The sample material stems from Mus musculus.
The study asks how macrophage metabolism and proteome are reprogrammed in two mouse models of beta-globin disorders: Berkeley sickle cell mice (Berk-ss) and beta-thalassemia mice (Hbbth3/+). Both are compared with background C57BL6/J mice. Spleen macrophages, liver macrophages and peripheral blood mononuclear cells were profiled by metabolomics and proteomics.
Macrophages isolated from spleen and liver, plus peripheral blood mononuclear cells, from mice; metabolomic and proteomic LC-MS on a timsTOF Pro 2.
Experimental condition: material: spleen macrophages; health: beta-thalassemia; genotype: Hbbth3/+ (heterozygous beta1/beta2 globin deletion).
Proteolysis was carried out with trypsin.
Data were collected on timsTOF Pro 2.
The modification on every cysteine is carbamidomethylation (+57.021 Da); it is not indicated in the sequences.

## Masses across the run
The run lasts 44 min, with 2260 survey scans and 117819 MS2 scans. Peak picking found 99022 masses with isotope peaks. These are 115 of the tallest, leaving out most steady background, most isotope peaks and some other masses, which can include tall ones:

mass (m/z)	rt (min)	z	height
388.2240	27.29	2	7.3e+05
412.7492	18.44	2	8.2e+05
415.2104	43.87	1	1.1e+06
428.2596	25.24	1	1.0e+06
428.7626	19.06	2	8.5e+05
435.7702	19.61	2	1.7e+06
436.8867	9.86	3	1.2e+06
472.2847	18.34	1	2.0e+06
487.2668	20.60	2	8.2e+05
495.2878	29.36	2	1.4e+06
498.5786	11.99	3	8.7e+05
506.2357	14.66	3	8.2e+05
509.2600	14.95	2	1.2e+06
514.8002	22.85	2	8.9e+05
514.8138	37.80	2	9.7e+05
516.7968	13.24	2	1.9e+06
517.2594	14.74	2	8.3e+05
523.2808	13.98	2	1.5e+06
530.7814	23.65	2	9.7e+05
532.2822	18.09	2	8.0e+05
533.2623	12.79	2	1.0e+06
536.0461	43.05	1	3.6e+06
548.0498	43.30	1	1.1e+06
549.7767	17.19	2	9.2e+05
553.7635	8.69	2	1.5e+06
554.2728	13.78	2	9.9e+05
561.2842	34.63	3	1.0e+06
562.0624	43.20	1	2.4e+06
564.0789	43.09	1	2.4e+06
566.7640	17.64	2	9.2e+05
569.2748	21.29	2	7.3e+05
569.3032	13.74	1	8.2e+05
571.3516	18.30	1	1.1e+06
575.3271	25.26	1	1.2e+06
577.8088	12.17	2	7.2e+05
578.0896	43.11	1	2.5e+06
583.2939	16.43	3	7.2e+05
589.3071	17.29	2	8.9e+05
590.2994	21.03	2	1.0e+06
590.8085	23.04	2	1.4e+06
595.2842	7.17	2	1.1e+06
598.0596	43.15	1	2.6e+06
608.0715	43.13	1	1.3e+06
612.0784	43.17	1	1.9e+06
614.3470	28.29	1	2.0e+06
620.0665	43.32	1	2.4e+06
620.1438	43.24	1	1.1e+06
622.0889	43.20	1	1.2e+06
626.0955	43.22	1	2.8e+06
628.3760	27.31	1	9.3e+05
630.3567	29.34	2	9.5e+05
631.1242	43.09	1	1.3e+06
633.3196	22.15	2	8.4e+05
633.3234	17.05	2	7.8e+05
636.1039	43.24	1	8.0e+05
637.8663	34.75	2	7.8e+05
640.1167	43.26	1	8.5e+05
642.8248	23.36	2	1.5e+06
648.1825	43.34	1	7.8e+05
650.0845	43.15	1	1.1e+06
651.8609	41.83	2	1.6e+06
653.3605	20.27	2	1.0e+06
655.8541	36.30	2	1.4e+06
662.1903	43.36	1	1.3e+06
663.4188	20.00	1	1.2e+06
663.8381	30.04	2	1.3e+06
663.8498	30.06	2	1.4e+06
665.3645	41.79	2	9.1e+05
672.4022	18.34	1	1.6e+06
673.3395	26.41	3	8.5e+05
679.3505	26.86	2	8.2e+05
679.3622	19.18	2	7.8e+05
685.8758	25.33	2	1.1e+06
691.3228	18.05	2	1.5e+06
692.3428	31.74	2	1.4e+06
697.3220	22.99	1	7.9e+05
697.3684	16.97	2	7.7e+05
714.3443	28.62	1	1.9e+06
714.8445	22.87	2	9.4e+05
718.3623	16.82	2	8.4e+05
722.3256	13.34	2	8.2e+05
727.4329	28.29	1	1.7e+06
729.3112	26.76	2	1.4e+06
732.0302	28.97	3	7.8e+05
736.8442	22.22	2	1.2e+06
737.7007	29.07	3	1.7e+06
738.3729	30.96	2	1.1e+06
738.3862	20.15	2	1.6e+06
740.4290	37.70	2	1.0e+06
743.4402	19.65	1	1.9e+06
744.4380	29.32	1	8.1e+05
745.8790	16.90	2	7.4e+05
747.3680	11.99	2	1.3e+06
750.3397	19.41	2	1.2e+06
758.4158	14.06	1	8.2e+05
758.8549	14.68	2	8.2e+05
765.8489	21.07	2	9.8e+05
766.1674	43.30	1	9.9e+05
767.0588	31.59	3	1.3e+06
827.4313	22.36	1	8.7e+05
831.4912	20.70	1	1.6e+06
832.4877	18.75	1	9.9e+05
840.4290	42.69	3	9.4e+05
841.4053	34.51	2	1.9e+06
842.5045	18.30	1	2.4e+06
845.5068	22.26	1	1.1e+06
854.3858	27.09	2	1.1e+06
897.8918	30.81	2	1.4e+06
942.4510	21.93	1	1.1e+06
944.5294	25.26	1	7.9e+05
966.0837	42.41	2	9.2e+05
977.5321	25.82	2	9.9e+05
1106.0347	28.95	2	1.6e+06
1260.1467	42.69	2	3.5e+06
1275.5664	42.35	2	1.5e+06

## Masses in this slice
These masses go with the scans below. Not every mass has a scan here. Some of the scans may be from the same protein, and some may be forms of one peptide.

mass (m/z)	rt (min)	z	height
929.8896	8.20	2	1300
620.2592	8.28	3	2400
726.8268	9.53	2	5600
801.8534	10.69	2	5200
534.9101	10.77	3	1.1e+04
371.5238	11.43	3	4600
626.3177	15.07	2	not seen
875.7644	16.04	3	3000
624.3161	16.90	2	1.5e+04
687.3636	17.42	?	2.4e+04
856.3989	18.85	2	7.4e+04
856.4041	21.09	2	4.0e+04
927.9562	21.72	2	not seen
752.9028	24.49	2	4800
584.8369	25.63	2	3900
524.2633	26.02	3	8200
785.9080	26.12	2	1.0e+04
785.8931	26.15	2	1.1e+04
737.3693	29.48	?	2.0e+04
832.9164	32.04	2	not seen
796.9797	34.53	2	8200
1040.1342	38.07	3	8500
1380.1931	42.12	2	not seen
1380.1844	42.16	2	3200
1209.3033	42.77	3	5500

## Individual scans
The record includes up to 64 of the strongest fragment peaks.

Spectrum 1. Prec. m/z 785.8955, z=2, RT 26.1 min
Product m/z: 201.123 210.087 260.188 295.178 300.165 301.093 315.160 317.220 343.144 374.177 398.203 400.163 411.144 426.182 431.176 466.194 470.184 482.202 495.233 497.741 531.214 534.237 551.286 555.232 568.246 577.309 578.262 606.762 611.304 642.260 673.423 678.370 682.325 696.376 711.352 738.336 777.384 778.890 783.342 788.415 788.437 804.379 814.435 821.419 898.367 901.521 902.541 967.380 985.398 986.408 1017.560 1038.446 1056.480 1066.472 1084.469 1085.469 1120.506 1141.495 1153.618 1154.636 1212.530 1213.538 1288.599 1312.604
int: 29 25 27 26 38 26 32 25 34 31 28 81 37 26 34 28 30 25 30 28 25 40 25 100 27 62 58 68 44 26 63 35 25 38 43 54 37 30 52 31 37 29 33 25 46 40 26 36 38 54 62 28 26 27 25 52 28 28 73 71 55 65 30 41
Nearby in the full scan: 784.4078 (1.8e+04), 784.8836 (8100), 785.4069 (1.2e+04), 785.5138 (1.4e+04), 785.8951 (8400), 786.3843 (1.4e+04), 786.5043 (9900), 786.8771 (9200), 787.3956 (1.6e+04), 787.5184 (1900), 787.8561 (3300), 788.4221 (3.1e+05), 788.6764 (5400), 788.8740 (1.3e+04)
Likeliest peptide: GCTVHDLDSVAGVLK
Estimated probability: 99%
Matched peaks:
m/z 555.232: b5
m/z 400.163: b4-H2O
m/z 1153.618: y11
m/z 606.762: b12++
m/z 1213.538: b12 isotope
m/z 673.423: y7
m/z 577.309: y11++
m/z 578.262: b11++
m/z 1212.530: b12
m/z 783.342: b7
m/z 898.367: b8
m/z 901.521: y9
m/z 985.398: b9
m/z 777.384: precursor-NH3++
m/z 788.437: y8
m/z 967.380: b9-H2O
m/z 431.176: int(DLDS)
m/z 1066.472: b10-H2O
m/z 1056.480: a10
m/z 301.093: b3-H2O
m/z 1084.469: b10

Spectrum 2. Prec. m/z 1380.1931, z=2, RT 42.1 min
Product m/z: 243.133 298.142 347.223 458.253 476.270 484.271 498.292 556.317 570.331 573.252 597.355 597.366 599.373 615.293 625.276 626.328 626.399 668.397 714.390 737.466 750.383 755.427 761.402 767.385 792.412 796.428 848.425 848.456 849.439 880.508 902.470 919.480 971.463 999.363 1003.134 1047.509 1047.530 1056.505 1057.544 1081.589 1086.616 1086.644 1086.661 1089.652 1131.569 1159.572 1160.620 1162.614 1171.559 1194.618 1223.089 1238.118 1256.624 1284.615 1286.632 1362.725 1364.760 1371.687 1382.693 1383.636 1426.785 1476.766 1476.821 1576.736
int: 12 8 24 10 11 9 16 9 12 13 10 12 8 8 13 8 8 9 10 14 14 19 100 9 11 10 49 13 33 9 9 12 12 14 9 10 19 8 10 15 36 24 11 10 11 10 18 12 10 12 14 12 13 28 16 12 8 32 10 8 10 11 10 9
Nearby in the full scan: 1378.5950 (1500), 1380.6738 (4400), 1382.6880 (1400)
Likeliest peptide: ALLEAVASEDGDILDSLQASPSTESLK
Estimated probability: 99%
Matched peaks:
m/z 761.402: y7
m/z 848.425: y8
m/z 1371.687: precursor-NH3++
m/z 1284.615: b13
m/z 347.223: y3
m/z 1047.530: y10
m/z 755.427: b8
m/z 1160.620: y11
m/z 498.292: b5
m/z 1223.089: y24-NH3++
m/z 243.133: int(LE)
m/z 597.366: b6
m/z 919.480: y9
m/z 1131.569: y22++
m/z 476.270: y4
m/z 1171.559: b12
m/z 458.253: y4-H2O
m/z 668.397: b7
m/z 1056.505: b11

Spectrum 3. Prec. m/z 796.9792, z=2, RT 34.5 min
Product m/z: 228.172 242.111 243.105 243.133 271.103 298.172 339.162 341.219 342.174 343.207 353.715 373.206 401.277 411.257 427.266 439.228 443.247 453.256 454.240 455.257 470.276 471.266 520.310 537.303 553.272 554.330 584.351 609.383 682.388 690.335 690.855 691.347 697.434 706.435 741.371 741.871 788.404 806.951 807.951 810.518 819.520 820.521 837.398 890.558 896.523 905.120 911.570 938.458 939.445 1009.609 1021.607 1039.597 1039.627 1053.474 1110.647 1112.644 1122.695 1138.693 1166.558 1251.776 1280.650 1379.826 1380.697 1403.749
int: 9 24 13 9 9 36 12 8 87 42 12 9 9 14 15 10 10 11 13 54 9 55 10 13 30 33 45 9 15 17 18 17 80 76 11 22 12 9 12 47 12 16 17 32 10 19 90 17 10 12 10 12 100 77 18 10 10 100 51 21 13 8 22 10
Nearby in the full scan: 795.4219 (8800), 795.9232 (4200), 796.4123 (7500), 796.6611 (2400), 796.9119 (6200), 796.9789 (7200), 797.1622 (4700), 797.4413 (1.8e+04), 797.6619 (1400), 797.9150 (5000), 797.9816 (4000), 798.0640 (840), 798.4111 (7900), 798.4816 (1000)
Likeliest peptide: VNQLVQTLILQPAR
Estimated probability: 99%
Matched peaks:
m/z 1138.693: y10
m/z 1039.627: y9
m/z 911.570: y8
m/z 342.174: b3
m/z 697.434: y6
m/z 471.266: y4
m/z 455.257: b4
m/z 810.518: y7
m/z 584.351: y5
m/z 343.207: y3
m/z 554.330: b5
m/z 1251.776: y11
m/z 427.266: a4
m/z 682.388: b6
m/z 537.303: b5-NH3
m/z 454.240: y4-NH3
m/z 1009.609: b9
m/z 453.256: y4-H2O
m/z 1122.695: b10
m/z 1021.607: y9-H2O
m/z 896.523: b8
m/z 520.310: y9++
m/z 1379.826: y12
m/z 341.219: int(QLV)
Probably mixed in: TTGIVMDSGDGVTHTVPIYEGYALPHAILR, charge 4, m/z 796.65; its peaks: b4 373.206, y5 609.383, y6 706.435, y7 819.520, y8 890.558, y10 1110.647

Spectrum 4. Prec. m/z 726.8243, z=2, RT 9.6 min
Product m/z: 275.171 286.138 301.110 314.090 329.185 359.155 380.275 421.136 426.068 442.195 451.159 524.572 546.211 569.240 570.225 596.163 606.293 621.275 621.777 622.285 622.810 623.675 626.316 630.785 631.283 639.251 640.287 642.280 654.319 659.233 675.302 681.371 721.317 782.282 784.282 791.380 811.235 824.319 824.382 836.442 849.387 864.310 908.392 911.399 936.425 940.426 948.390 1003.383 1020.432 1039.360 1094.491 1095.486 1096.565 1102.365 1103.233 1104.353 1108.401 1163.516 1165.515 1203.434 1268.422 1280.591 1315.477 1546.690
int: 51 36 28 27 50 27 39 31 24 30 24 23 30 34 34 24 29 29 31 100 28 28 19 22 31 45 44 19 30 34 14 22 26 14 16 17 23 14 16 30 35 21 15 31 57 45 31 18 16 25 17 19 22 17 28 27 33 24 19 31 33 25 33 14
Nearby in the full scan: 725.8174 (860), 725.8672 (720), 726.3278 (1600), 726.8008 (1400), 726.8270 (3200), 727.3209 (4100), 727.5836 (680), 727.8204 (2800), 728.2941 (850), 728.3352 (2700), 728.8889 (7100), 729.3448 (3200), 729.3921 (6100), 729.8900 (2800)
Likeliest peptide: SSPSTGSLDSGNESK
Estimated probability: 90%
Matched peaks:
m/z 936.425: y9
m/z 849.387: y8
m/z 631.283: y13-NH3++
m/z 442.195: b5-H2O
m/z 621.275: y6
m/z 359.155: b4
m/z 1163.516: y12-H2O
m/z 630.785: y13-H2O++
m/z 1095.486: y11 isotope
m/z 1094.491: y11

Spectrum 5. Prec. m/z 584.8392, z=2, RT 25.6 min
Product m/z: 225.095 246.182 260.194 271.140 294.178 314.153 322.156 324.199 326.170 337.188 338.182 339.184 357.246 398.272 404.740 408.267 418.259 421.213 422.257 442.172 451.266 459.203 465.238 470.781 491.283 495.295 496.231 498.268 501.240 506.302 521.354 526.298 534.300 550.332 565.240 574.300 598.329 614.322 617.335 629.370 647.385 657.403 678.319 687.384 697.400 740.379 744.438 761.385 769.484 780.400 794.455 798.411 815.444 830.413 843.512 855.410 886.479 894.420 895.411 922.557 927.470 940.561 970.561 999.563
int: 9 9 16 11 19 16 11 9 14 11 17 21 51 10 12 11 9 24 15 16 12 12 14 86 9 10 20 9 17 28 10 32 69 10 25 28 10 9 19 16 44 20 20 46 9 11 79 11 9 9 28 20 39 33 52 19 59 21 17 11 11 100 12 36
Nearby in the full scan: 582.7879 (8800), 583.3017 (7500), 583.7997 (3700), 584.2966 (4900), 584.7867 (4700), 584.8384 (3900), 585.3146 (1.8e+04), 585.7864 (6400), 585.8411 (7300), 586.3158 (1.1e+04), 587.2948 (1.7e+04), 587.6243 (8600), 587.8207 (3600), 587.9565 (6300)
Likeliest peptide: VEPVSHLLFK
Estimated probability: 99%
Matched peaks:
m/z 940.561: y8
m/z 470.781: y8++
m/z 744.438: y6
m/z 534.300: int(PVSHL)
m/z 843.512: y7
m/z 647.385: int(PVSHLL)
m/z 526.298: y9-H2O++
m/z 657.403: y5
m/z 294.178: y2
m/z 338.182: int(SHL)
m/z 422.257: y7++
m/z 326.170: b3
m/z 451.266: int(SHLL)
m/z 922.557: y8-H2O
Probably mixed in: AVLAQLGCPIK, charge 2, m/z 585.34; its peaks: y2 260.194, y3 357.246, y5 574.300, y6 687.384, y7 815.444, y8 886.479, y9 999.563

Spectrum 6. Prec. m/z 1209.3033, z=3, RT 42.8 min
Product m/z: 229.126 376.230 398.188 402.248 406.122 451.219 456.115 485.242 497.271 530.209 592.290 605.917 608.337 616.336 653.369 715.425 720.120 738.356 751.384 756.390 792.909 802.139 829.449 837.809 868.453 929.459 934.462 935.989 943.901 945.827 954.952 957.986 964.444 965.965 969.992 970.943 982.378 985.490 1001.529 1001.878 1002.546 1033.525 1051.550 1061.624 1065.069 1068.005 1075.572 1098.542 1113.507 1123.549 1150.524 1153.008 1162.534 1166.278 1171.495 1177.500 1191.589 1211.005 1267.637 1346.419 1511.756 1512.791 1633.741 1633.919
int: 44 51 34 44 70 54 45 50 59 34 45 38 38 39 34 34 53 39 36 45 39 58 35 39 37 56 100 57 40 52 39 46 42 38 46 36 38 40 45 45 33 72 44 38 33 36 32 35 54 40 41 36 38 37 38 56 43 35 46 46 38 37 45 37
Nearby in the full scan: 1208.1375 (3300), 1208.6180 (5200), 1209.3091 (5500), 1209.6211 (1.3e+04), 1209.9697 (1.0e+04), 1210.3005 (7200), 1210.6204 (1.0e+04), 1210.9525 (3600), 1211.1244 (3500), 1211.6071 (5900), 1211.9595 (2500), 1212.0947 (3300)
Likeliest peptide: LVEGEINPGQTCLVIEDVVTSGASVLETVEVLQK
Estimated probability: 60%
Alternatives: IEQLHQEQANNDSFLLAELLSDYIRLLAIVR isolated at M+1 [10%]
Matched peaks (top candidate):
m/z 738.356: b7-NH3
m/z 715.425: y6

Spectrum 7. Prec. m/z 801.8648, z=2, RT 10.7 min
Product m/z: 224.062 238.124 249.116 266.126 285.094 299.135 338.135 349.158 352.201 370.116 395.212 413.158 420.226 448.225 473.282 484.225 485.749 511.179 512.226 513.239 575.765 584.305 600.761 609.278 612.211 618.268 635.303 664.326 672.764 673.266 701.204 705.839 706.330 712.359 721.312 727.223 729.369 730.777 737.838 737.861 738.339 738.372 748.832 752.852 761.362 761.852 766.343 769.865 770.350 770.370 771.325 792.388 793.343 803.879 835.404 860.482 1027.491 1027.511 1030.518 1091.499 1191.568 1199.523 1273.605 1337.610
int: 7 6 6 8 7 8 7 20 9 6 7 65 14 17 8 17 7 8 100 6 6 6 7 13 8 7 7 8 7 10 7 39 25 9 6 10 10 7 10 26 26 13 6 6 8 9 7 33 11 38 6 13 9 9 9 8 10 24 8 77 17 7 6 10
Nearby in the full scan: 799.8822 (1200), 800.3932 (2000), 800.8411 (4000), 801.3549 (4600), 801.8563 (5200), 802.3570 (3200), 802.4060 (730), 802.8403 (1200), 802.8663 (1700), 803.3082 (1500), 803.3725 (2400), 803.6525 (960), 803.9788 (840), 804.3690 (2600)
Likeliest peptide: AGHM(+15.99)VPSDQGEM(+15.99)ALK
Estimated probability: 99%
Matched peaks:
m/z 512.226: b5
m/z 1091.499: y10
m/z 413.158: b4
m/z 705.839: y13-CH4SO++
m/z 770.370: precursor-CH4SO++ isotope
m/z 769.865: precursor-CH4SO++
m/z 349.158: b4-CH4SO
m/z 448.225: b5-CH4SO
m/z 609.278: b6
m/z 792.388: y7
m/z 737.838: y13++
m/z 1337.610: y12
m/z 793.343: precursor-NH3++
m/z 664.326: y6
m/z 266.126: b3
m/z 766.343: y14++
m/z 1273.605: y12-CH4SO

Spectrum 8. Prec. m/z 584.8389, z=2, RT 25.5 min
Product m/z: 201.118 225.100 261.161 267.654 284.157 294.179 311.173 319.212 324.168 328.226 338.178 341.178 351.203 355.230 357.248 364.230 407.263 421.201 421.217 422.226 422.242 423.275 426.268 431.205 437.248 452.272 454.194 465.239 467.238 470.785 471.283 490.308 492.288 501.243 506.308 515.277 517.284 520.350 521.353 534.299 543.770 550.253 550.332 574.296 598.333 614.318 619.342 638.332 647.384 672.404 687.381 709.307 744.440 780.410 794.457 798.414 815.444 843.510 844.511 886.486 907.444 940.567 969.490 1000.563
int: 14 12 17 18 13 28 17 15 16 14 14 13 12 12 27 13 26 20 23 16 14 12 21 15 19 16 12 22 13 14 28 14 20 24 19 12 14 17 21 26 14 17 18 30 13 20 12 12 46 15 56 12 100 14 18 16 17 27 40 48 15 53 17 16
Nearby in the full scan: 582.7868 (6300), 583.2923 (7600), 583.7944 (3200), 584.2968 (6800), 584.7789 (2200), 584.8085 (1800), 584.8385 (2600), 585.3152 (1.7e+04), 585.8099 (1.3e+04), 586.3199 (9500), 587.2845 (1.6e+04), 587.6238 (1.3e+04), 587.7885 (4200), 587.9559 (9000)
The same precursor as scan 5 and at about the same time. Shared peaks include scan 5's y2, y6, y7, y8 and y8++.
Likeliest peptide: VEPVSHLLFK
Estimated probability: 99%
Matched peaks:
m/z 744.440: y6
m/z 940.567: y8
m/z 294.179: y2
m/z 843.510: y7
m/z 407.263: y3
m/z 520.350: y4
m/z 470.785: y8++
Probably mixed in: AVLAQLGCPIK, charge 2, m/z 585.34; its peaks: y3 357.248, y4 517.284, y6 687.381, y7 815.444, y8 886.486

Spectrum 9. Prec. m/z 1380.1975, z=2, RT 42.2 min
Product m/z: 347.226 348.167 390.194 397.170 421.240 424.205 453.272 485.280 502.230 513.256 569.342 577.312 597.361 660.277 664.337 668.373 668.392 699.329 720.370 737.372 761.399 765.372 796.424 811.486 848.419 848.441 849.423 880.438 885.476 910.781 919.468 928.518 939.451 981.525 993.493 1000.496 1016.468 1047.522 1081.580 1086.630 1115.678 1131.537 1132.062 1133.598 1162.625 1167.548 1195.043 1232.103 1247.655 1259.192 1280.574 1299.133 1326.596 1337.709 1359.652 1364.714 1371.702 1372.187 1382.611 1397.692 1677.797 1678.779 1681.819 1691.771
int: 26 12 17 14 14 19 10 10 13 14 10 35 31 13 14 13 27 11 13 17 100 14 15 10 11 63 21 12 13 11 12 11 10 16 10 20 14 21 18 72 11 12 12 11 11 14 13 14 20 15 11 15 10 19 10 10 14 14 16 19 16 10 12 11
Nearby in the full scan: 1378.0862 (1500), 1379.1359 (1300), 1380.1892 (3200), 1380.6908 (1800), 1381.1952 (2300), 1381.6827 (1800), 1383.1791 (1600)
The same precursor as scan 2 and at about the same time. Shared peaks include scan 2's b6, b7, y3, y7, y8, y9 and y10.
Likeliest peptide: ALLEAVASEDGDILDSLQASPSTESLK
Estimated probability: 90%
Matched peaks:
m/z 761.399: y7
m/z 848.441: y8
m/z 577.312: y5
m/z 597.361: b6
m/z 668.392: b7
m/z 347.226: y3
m/z 1047.522: y10
m/z 1247.655: y12
m/z 1397.692: b14
m/z 1371.702: precursor-NH3++
m/z 664.337: y6
m/z 919.468: y9
m/z 1131.537: y22++

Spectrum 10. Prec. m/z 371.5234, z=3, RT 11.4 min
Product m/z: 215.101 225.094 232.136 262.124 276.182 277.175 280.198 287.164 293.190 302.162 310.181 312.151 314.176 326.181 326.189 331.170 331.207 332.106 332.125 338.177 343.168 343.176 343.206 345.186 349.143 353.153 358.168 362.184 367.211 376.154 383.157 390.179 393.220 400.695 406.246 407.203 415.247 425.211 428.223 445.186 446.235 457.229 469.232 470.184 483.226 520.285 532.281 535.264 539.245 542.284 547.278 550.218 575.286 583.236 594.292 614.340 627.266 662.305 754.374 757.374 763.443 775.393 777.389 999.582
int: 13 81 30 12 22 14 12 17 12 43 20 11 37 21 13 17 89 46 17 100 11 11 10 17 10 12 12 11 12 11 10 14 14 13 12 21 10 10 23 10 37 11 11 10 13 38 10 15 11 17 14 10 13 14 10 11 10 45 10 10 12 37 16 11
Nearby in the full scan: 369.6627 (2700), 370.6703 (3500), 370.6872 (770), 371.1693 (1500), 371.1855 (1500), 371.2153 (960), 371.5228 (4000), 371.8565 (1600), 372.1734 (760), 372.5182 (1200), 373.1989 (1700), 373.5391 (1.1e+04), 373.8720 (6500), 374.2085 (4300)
Likeliest peptide: LSHISEDVGR
Estimated probability: 99%
Matched peaks:
m/z 338.177: b3
m/z 331.207: y3
m/z 332.106: int(SED)
m/z 662.305: y6
m/z 520.285: b5-H2O
m/z 446.235: y4
m/z 314.176: y3-NH3
m/z 775.393: y7
m/z 232.136: y2
m/z 428.223: y4-H2O
m/z 310.181: a3
m/z 575.286: y5
m/z 757.374: y7-H2O
m/z 425.211: int(SHIS)

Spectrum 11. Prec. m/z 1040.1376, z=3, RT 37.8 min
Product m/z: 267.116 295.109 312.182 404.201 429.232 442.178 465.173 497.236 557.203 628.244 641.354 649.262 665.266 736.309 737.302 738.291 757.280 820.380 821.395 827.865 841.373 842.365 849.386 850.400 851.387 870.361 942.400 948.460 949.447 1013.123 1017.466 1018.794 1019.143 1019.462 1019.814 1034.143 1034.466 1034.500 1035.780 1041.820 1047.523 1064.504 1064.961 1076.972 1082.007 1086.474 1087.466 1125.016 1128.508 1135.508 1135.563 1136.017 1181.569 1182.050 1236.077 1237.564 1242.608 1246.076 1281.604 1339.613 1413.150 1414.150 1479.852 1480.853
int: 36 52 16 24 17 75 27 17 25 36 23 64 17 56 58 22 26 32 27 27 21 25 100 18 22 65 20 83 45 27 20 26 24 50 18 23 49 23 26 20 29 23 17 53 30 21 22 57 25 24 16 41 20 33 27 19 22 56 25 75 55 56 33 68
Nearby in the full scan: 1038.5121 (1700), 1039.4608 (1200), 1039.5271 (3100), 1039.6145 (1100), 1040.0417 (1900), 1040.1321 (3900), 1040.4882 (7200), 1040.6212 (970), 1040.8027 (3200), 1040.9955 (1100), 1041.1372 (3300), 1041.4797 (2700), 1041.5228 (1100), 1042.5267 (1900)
Likeliest peptide: M(+15.99)FFDAELSQMQTHVSDTSVVLSMDNNR
Estimated probability: 99%
Matched peaks:
m/z 849.386: y7
m/z 948.460: y8
m/z 442.178: b3
m/z 870.361: b7
m/z 649.262: y5
m/z 1125.016: y20++
m/z 736.309: y6
m/z 1246.076: y22++
m/z 1076.972: b19-H2O++
m/z 295.109: b2
m/z 1034.466: precursor-NH3+++
m/z 1136.017: b20++ isotope
m/z 267.116: a2
m/z 628.244: b5
m/z 1047.523: y9
m/z 757.280: b6
m/z 557.203: b4
m/z 1281.604: y23++
m/z 1135.508: b20++
m/z 1034.143: precursor-H2O+++
m/z 841.373: b14++
m/z 942.400: b16++
m/z 1181.569: y21++
m/z 1017.466: y18++
m/z 1237.564: y22-NH3++

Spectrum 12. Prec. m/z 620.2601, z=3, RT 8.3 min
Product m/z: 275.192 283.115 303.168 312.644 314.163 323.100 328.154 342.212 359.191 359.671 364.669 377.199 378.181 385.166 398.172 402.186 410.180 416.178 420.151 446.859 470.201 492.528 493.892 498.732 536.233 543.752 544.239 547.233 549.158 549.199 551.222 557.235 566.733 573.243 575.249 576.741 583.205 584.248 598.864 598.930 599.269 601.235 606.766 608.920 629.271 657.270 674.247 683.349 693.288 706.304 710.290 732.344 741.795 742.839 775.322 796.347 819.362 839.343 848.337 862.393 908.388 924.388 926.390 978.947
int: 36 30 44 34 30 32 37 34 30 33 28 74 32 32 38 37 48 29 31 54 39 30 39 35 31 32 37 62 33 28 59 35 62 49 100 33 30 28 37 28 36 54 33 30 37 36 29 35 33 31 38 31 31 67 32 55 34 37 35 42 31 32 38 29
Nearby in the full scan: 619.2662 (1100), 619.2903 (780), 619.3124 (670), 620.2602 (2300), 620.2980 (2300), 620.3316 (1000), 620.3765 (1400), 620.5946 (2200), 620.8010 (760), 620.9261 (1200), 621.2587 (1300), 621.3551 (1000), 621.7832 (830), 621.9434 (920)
Likeliest peptide: M(+15.99)YHVYHSESM(+15.99)NAETK
Estimated probability: 90%
Matched peaks:
m/z 575.249: y10++
m/z 377.199: y3
m/z 547.233: b4
m/z 566.733: b9-H2O++
m/z 796.347: y7
m/z 710.290: b5
m/z 599.269: precursor-CH4SO+++ isotope
m/z 848.337: b14-NH3++
m/z 420.151: int(SM(+15.99)NA)
m/z 706.304: y12++
m/z 732.344: y7-CH4SO
m/z 741.795: b12++
m/z 283.115: a2
m/z 359.191: y3-H2O
m/z 416.178: int(NAET)
m/z 598.930: precursor-CH4SO+++

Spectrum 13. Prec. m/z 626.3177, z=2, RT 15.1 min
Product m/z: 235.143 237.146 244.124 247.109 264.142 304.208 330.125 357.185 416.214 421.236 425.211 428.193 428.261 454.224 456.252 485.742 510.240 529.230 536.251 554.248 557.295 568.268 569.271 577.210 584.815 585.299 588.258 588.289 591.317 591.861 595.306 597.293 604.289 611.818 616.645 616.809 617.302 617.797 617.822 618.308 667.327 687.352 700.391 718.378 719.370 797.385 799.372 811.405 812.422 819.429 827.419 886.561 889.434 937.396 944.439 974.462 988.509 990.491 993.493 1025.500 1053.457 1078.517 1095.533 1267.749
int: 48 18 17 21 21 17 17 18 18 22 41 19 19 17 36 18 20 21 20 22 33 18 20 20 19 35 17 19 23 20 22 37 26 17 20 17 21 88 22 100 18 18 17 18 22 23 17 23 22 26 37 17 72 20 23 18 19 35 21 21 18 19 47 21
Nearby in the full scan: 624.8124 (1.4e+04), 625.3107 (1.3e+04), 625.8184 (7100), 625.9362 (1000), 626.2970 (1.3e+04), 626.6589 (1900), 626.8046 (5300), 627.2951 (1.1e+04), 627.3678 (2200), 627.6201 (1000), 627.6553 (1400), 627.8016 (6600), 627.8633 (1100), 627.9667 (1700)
Likeliest peptide: RAEVELEYSR
Estimated probability: 99%
Matched peaks:
m/z 617.797: precursor-NH3++
m/z 1095.533: y9
m/z 425.211: y3
m/z 827.419: b7
m/z 456.252: b4
m/z 585.299: b5
m/z 990.491: b8
m/z 554.248: y4
m/z 617.302: precursor-H2O++
m/z 536.251: y4-H2O
m/z 1078.517: y9-NH3
m/z 428.261: a4
m/z 357.185: b3
m/z 667.327: y5
m/z 568.268: b5-NH3

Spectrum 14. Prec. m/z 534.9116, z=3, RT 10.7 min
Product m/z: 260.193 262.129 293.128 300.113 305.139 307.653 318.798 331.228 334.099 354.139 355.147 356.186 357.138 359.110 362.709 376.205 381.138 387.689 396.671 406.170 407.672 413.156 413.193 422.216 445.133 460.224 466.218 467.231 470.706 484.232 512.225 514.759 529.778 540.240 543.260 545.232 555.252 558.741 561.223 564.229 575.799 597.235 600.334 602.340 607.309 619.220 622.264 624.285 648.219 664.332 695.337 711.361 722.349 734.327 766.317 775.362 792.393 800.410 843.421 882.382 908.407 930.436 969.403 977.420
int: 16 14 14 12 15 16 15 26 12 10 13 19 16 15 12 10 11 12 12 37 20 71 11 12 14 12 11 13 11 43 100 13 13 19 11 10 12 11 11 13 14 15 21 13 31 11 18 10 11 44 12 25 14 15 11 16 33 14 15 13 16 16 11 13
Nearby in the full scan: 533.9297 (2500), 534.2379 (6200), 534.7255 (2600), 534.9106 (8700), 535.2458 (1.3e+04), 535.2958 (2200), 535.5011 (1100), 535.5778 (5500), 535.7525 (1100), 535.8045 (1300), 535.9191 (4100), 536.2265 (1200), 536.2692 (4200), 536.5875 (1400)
The same neutral mass as scan 7, in a different charge state and at about the same time. Recurring here: that scan's b4, b5, y6 and y7.
Likeliest peptide: AGHM(+15.99)VPSDQGEM(+15.99)ALK
Estimated probability: 99%
Matched peaks:
m/z 512.225: b5
m/z 413.156: b4
m/z 664.332: y6
m/z 484.232: a5
m/z 406.170: b8++
m/z 792.393: y7
m/z 607.309: y5
m/z 331.228: y3
m/z 600.334: y6-CH4SO
m/z 775.362: y7-NH3
m/z 260.193: y2
m/z 305.139: b6++
m/z 977.420: y9-NH3
m/z 387.689: y7-H2O++

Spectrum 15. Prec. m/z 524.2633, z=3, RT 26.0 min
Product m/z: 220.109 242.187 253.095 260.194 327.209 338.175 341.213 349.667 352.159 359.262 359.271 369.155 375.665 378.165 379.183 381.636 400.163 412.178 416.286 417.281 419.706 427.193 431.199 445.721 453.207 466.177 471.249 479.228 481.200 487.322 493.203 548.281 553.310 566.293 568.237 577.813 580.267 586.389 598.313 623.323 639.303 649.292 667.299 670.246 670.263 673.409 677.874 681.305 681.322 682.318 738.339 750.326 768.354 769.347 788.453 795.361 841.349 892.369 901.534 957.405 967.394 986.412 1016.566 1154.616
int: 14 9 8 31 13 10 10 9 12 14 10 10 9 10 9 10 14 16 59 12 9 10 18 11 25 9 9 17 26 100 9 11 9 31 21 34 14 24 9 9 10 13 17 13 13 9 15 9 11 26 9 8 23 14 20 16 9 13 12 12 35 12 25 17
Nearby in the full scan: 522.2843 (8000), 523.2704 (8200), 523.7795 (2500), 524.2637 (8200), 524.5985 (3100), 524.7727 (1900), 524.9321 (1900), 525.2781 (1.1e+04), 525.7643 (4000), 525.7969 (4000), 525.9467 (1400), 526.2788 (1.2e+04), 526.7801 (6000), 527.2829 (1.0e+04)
Likeliest peptide: GCTVHDLDSVAGVLK
Estimated probability: 99%
Matched peaks:
m/z 487.322: y5
m/z 416.286: y4
m/z 967.394: b9-H2O
m/z 260.194: y2
m/z 481.200: int(HDLD)
m/z 1016.566: y10
m/z 453.207: int(TVHD)
m/z 586.389: y6
m/z 788.453: y8
m/z 359.262: y3
m/z 400.163: b4-H2O
m/z 670.263: b6
m/z 352.159: int(VHD)
m/z 901.534: y9
m/z 242.187: y2-H2O
m/z 493.203: b9++

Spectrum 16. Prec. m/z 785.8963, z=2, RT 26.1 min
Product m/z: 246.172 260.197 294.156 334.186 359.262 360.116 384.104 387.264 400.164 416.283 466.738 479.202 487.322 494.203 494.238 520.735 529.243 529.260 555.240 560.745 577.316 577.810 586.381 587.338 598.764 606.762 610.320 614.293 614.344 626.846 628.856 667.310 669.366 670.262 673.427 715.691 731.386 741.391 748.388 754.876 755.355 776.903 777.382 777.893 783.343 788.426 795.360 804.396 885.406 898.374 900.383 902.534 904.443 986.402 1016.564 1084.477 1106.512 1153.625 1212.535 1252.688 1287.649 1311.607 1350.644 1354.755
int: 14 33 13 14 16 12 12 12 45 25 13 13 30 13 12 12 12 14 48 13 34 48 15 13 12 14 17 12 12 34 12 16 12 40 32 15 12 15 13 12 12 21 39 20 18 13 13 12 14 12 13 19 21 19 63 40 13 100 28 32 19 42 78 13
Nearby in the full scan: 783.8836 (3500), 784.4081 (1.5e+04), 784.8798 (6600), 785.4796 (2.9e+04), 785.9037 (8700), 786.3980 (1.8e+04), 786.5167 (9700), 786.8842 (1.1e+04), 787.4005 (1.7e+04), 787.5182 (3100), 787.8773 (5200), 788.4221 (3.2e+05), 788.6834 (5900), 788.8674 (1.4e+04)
The same precursor as scan 1 and at about the same time. Shared peaks include that scan's b7, b8, b10, b12, b12++, y7, y11 and y11++.
Likeliest peptide: GCTVHDLDSVAGVLK
Estimated probability: 99%
Matched peaks:
m/z 1153.625: y11
m/z 1016.564: y10
m/z 555.240: b5
m/z 400.164: b4-H2O
m/z 1311.607: b13
m/z 1084.477: b10
m/z 670.262: b6
m/z 777.382: precursor-NH3++
m/z 577.316: y11++
m/z 626.846: y12++
m/z 260.197: y2
m/z 673.427: y7
m/z 1252.688: y12
m/z 487.322: y5
m/z 1212.535: b12
m/z 416.283: y4
m/z 776.903: precursor-H2O++
m/z 783.343: b7
m/z 359.262: y3
m/z 586.381: y6
m/z 606.762: b12++
m/z 748.388: y14-H2O++
m/z 898.374: b8
m/z 755.355: a7

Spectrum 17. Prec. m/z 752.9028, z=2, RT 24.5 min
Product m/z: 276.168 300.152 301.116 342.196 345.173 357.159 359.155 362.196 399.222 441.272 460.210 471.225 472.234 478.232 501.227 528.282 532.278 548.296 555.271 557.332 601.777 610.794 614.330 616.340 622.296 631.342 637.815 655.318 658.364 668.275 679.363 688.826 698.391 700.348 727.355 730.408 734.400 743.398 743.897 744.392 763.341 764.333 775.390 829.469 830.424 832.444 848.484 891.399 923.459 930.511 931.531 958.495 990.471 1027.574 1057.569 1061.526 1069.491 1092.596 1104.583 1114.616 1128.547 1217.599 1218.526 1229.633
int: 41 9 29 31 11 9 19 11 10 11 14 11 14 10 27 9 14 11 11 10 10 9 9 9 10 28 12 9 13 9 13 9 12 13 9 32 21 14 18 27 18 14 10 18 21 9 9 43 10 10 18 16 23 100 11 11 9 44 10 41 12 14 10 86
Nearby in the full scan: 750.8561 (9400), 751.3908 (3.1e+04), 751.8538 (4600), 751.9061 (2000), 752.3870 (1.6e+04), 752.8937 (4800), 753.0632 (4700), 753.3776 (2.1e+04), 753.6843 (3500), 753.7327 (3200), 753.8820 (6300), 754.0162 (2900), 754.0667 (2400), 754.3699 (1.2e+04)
Likeliest peptide: FKDSPTVVVEDLR
Estimated probability: 99%
Matched peaks:
m/z 1027.574: y9
m/z 1229.633: y11
m/z 276.168: b2
m/z 1114.616: y10
m/z 730.408: y6
m/z 631.342: y5
m/z 744.392: precursor-NH3++
m/z 743.897: precursor-H2O++
m/z 829.469: y7
m/z 460.210: b4-H2O
m/z 532.278: y4
m/z 1217.599: b11
m/z 679.363: y12++
m/z 478.232: b4
m/z 775.390: b7
m/z 930.511: y8

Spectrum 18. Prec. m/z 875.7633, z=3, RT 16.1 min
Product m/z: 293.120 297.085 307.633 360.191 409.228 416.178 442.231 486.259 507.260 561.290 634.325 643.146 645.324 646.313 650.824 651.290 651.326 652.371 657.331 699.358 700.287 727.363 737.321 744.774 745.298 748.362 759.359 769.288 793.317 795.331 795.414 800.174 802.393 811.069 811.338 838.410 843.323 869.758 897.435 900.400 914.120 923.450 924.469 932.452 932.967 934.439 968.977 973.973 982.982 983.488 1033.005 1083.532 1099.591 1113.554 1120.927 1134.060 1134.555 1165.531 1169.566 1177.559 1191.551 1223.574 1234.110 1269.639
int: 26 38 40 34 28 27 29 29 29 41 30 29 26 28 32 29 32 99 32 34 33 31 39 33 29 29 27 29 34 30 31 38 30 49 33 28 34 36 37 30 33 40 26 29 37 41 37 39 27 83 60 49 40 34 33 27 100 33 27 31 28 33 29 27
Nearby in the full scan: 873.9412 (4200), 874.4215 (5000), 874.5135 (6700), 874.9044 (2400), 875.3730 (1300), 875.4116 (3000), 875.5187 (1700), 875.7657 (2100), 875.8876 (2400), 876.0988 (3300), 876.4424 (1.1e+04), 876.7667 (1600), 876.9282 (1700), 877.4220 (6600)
Likeliest peptide: SALSTTTTTSATTTTTTTTVETGPHR
Estimated probability: 90%
Matched peaks:
m/z 1033.005: y20++
m/z 1083.532: y21++
m/z 561.290: b6
m/z 923.450: y18-NH3++
m/z 973.973: y19-NH3++
m/z 869.758: precursor-H2O+++
m/z 650.824: y12++
m/z 651.326: y12++ isotope
m/z 1177.559: y23++
m/z 795.414: y7
m/z 802.393: y15++
m/z 442.231: b5-H2O
m/z 1234.110: y24++
m/z 409.228: y3
m/z 1269.639: y25++
m/z 1134.060: y22++

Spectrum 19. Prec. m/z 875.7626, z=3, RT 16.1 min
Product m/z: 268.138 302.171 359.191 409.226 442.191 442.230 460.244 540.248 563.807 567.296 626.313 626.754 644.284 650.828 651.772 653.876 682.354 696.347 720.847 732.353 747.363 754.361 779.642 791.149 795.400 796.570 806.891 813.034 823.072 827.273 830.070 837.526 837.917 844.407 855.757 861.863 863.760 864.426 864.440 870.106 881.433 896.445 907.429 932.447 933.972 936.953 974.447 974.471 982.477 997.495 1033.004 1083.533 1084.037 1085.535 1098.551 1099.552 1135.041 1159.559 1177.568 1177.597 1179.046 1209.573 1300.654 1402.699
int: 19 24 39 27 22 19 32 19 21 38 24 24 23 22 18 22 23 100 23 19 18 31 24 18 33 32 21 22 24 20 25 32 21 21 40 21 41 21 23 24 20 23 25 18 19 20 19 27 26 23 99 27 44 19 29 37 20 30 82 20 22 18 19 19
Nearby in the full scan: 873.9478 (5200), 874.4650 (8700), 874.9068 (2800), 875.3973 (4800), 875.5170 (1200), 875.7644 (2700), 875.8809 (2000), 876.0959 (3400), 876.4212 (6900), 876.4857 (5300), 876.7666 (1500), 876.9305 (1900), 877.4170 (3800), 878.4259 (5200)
Same precursor as scan 18 and at about the same time. Shared peaks include scan 18's y3, y7, y12++, y20++, y21++ and y23++.
Likeliest peptide: SALSTTTTTSATTTTTTTTVETGPHR
Estimated probability: 99%
Matched peaks:
m/z 696.347: y6
m/z 1033.004: y20++
m/z 1177.568: y23++
m/z 1084.037: y21++ isotope
m/z 359.191: b4
m/z 567.296: y5
m/z 1099.552: y10 isotope
m/z 795.400: y7
m/z 460.244: b5
m/z 1098.551: y10
m/z 409.226: y3
m/z 1083.533: y21++
m/z 982.477: y19++
m/z 302.171: int(LST)
m/z 870.106: precursor-NH3+++
m/z 823.072: y24+++
m/z 896.445: y8
m/z 997.495: y9
m/z 650.828: y12++
m/z 837.917: y16++
m/z 864.426: b9
m/z 881.433: y17++
m/z 442.230: b5-H2O
m/z 1300.654: y12

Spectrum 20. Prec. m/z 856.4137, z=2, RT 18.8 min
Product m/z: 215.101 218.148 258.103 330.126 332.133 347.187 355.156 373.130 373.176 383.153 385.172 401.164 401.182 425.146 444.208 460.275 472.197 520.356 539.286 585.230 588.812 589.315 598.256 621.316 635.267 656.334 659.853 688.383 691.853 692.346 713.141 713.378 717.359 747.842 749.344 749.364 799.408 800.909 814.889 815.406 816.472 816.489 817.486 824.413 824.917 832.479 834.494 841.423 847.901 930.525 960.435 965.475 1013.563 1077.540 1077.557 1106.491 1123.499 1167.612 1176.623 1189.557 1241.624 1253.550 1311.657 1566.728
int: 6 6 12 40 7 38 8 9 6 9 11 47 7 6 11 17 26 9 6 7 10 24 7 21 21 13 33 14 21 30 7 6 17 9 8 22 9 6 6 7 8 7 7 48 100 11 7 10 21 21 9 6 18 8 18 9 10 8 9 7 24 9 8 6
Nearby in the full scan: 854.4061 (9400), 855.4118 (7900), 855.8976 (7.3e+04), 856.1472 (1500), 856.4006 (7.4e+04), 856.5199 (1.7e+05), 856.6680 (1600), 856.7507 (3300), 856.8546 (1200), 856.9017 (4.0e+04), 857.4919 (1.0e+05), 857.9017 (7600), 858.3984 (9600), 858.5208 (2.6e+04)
Likeliest peptide: DVDAAYM(+15.99)NKVELEAK
Estimated probability: 99%
Matched peaks:
m/z 824.413: precursor-CH4SO++
m/z 401.164: b4
m/z 330.126: b3
m/z 347.187: y3
m/z 659.853: y12-CH4SO++
m/z 472.197: b5
m/z 589.315: y5
m/z 749.364: y13++
m/z 930.525: y8
m/z 635.267: b6
m/z 691.853: y12++
m/z 847.901: precursor-NH3++
m/z 1077.557: y9
m/z 1013.563: y9-CH4SO
m/z 460.275: y4
m/z 688.383: y6
m/z 656.334: y11++
m/z 444.208: a5
m/z 1123.499: b10
m/z 383.153: b4-H2O
m/z 1176.623: y10-CH4SO
m/z 747.842: b13++
m/z 960.435: b9-CH4SO
m/z 1106.491: b10-NH3
m/z 1311.657: y11
m/z 816.489: y7
m/z 425.146: int(YM(+15.99)N)
m/z 218.148: y2
m/z 215.101: b2
m/z 539.286: y9++

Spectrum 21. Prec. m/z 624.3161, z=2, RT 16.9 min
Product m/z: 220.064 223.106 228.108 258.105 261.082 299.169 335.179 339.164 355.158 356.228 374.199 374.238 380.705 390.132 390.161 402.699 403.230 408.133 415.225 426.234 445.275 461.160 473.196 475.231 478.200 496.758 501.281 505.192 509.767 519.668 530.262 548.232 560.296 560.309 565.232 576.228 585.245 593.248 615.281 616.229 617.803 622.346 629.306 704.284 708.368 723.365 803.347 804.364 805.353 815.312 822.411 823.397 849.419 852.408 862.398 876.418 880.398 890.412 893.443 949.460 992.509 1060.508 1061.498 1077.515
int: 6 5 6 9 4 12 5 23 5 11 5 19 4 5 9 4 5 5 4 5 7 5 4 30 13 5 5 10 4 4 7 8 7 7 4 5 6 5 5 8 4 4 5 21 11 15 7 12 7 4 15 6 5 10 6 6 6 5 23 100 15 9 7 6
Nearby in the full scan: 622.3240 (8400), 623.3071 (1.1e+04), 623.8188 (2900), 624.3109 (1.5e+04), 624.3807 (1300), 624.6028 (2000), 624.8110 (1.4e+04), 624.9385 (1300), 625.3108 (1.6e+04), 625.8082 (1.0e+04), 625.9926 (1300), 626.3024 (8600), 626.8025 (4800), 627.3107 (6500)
Likeliest peptide: GLQPEYDAQVK
Estimated probability: 99%
Matched peaks:
m/z 949.460: y8
m/z 475.231: y8++
m/z 704.284: int(PEYDAQ)
m/z 374.238: y3
m/z 723.365: y6
m/z 299.169: b3
m/z 356.228: y3-H2O
m/z 852.408: y7
m/z 505.192: int(PEYD)
m/z 390.161: int(PEY)
m/z 530.262: y9-H2O++
m/z 803.347: b7
m/z 445.275: y4
m/z 560.309: y5
m/z 1077.515: y9
m/z 355.158: int(QPE)
m/z 576.228: int(PEYDA)
Probably mixed in: EQVANSAFVER, charge 2, m/z 625.31; its peaks: b2 258.105, y3 403.230, y6 708.368, y7 822.411, y8 893.443, y9 992.509

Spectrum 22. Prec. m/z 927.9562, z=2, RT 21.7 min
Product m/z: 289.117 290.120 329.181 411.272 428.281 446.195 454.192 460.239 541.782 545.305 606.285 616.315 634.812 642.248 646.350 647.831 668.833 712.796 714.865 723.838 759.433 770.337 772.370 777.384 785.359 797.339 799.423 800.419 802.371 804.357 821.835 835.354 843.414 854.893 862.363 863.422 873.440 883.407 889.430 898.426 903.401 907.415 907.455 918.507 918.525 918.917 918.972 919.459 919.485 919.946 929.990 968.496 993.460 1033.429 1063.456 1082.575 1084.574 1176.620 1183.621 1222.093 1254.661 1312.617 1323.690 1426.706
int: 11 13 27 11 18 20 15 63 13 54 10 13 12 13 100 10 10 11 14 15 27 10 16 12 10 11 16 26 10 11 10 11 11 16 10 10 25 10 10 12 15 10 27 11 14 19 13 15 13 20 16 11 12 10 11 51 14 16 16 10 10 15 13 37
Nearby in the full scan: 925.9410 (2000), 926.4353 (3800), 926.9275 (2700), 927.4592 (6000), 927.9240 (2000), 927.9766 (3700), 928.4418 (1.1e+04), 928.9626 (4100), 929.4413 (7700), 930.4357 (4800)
Likeliest peptide: SGGSRSFSTASAITPSVSR
Estimated probability: 90%
Matched peaks:
m/z 646.350: y6
m/z 545.305: y5
m/z 759.433: y7
m/z 1176.620: y12
m/z 919.459: precursor-NH3++
m/z 918.972: precursor-H2O++
m/z 1323.690: y13
m/z 289.117: b4

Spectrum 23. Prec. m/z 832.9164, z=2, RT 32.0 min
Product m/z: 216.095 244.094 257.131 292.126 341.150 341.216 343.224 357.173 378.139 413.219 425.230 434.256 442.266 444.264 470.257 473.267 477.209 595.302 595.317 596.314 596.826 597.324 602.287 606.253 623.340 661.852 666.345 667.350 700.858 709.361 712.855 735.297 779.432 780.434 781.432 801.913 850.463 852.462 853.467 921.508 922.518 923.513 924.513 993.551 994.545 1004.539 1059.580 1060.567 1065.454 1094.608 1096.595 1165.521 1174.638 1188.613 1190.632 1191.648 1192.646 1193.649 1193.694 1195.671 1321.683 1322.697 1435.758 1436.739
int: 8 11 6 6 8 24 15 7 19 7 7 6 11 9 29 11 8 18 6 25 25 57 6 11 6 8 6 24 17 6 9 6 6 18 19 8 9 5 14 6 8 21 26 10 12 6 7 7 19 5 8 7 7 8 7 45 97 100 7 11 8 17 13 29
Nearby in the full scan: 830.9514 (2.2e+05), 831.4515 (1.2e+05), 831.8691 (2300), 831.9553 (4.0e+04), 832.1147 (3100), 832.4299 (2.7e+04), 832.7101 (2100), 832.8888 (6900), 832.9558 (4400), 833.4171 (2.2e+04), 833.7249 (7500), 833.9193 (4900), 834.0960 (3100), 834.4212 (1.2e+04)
Likeliest peptide: (-17.03)-QHEVEEAANILTATR
Estimated probability: 90%
Matched peaks:
m/z 378.139: b3
m/z 606.253: b5
m/z 1188.613: y11
m/z 477.209: b4
m/z 1059.580: y10
m/z 735.297: b6

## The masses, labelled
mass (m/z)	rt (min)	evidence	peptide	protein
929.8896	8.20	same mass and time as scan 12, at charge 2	M(+15.99)YHVYHSESM(+15.99)NAETK	Arhgap4
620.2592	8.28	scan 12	M(+15.99)YHVYHSESM(+15.99)NAETK	Arhgap4
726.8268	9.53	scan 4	SSPSTGSLDSGNESK	Acap2
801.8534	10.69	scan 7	AGHM(+15.99)VPSDQGEM(+15.99)ALK	Scpep1
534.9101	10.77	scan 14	AGHM(+15.99)VPSDQGEM(+15.99)ALK	Scpep1
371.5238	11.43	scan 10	LSHISEDVGR	Arhgap4
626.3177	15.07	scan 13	RAEVELEYSR	Arhgap4
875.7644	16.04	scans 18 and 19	SALSTTTTTSATTTTTTTTVETGPHR	Arhgap4
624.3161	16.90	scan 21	GLQPEYDAQVK	Arhgap4
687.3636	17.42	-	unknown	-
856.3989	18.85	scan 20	DVDAAYM(+15.99)NKVELEAK	KRT5 of Homo sapiens (or a close relative), a contaminant
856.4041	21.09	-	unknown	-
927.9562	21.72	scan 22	SGGSRSFSTASAITPSVSR	KRT5 of Homo sapiens (or a close relative), a contaminant
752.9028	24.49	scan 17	FKDSPTVVVEDLR	Acap2
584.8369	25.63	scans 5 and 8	VEPVSHLLFK	Arhgap4
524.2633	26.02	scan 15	GCTVHDLDSVAGVLK	Arhgap4
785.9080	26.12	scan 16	GCTVHDLDSVAGVLK	Arhgap4
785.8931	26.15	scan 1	GCTVHDLDSVAGVLK	Arhgap4
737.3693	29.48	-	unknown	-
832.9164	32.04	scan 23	(-17.03)-QHEVEEAANILTATR	Acap2
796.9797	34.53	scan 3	VNQLVQTLILQPAR	Arhgap4
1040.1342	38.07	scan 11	M(+15.99)FFDAELSQMQTHVSDTSVVLSMDNNR	KRT5 of Homo sapiens (or a close relative), a contaminant
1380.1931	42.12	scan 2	ALLEAVASEDGDILDSLQASPSTESLK	Arhgap4
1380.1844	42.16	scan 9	ALLEAVASEDGDILDSLQASPSTESLK	Arhgap4
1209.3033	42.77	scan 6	LVEGEINPGQTCLVIEDVVTSGASVLETVEVLQK (uncertain)	Umps, if the peptide is right

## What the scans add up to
- Scans 1, 2, 3, 5, 8, 9, 10, 12, 13, 15, 16, 18, 19 and 21: 9 peptides of Rho GTPase activating protein 4 (Arhgap4, B1AUY3). These scans cover residues 12-22, 56-65, 133-142, 181-195, 210-235, 410-436, 589-603, 635-644 and 701-714 of its 965 residues.
- Scans 4, 17 and 23: 3 peptides of Arf-GAP with coiled-coil, ANK repeat and PH domain-containing protein 2 (Acap2, Q6ZQK5). These scans cover residues 149-163, 302-314 and 378-392 of its 770 residues.
- Scans 11, 20 and 22: 3 peptides of Keratin, type II cytoskeletal 5 (KRT5, P13647, Homo sapiens), a common contaminant. These scans cover residues 11-29, 278-292 and 305-331 of its 590 residues.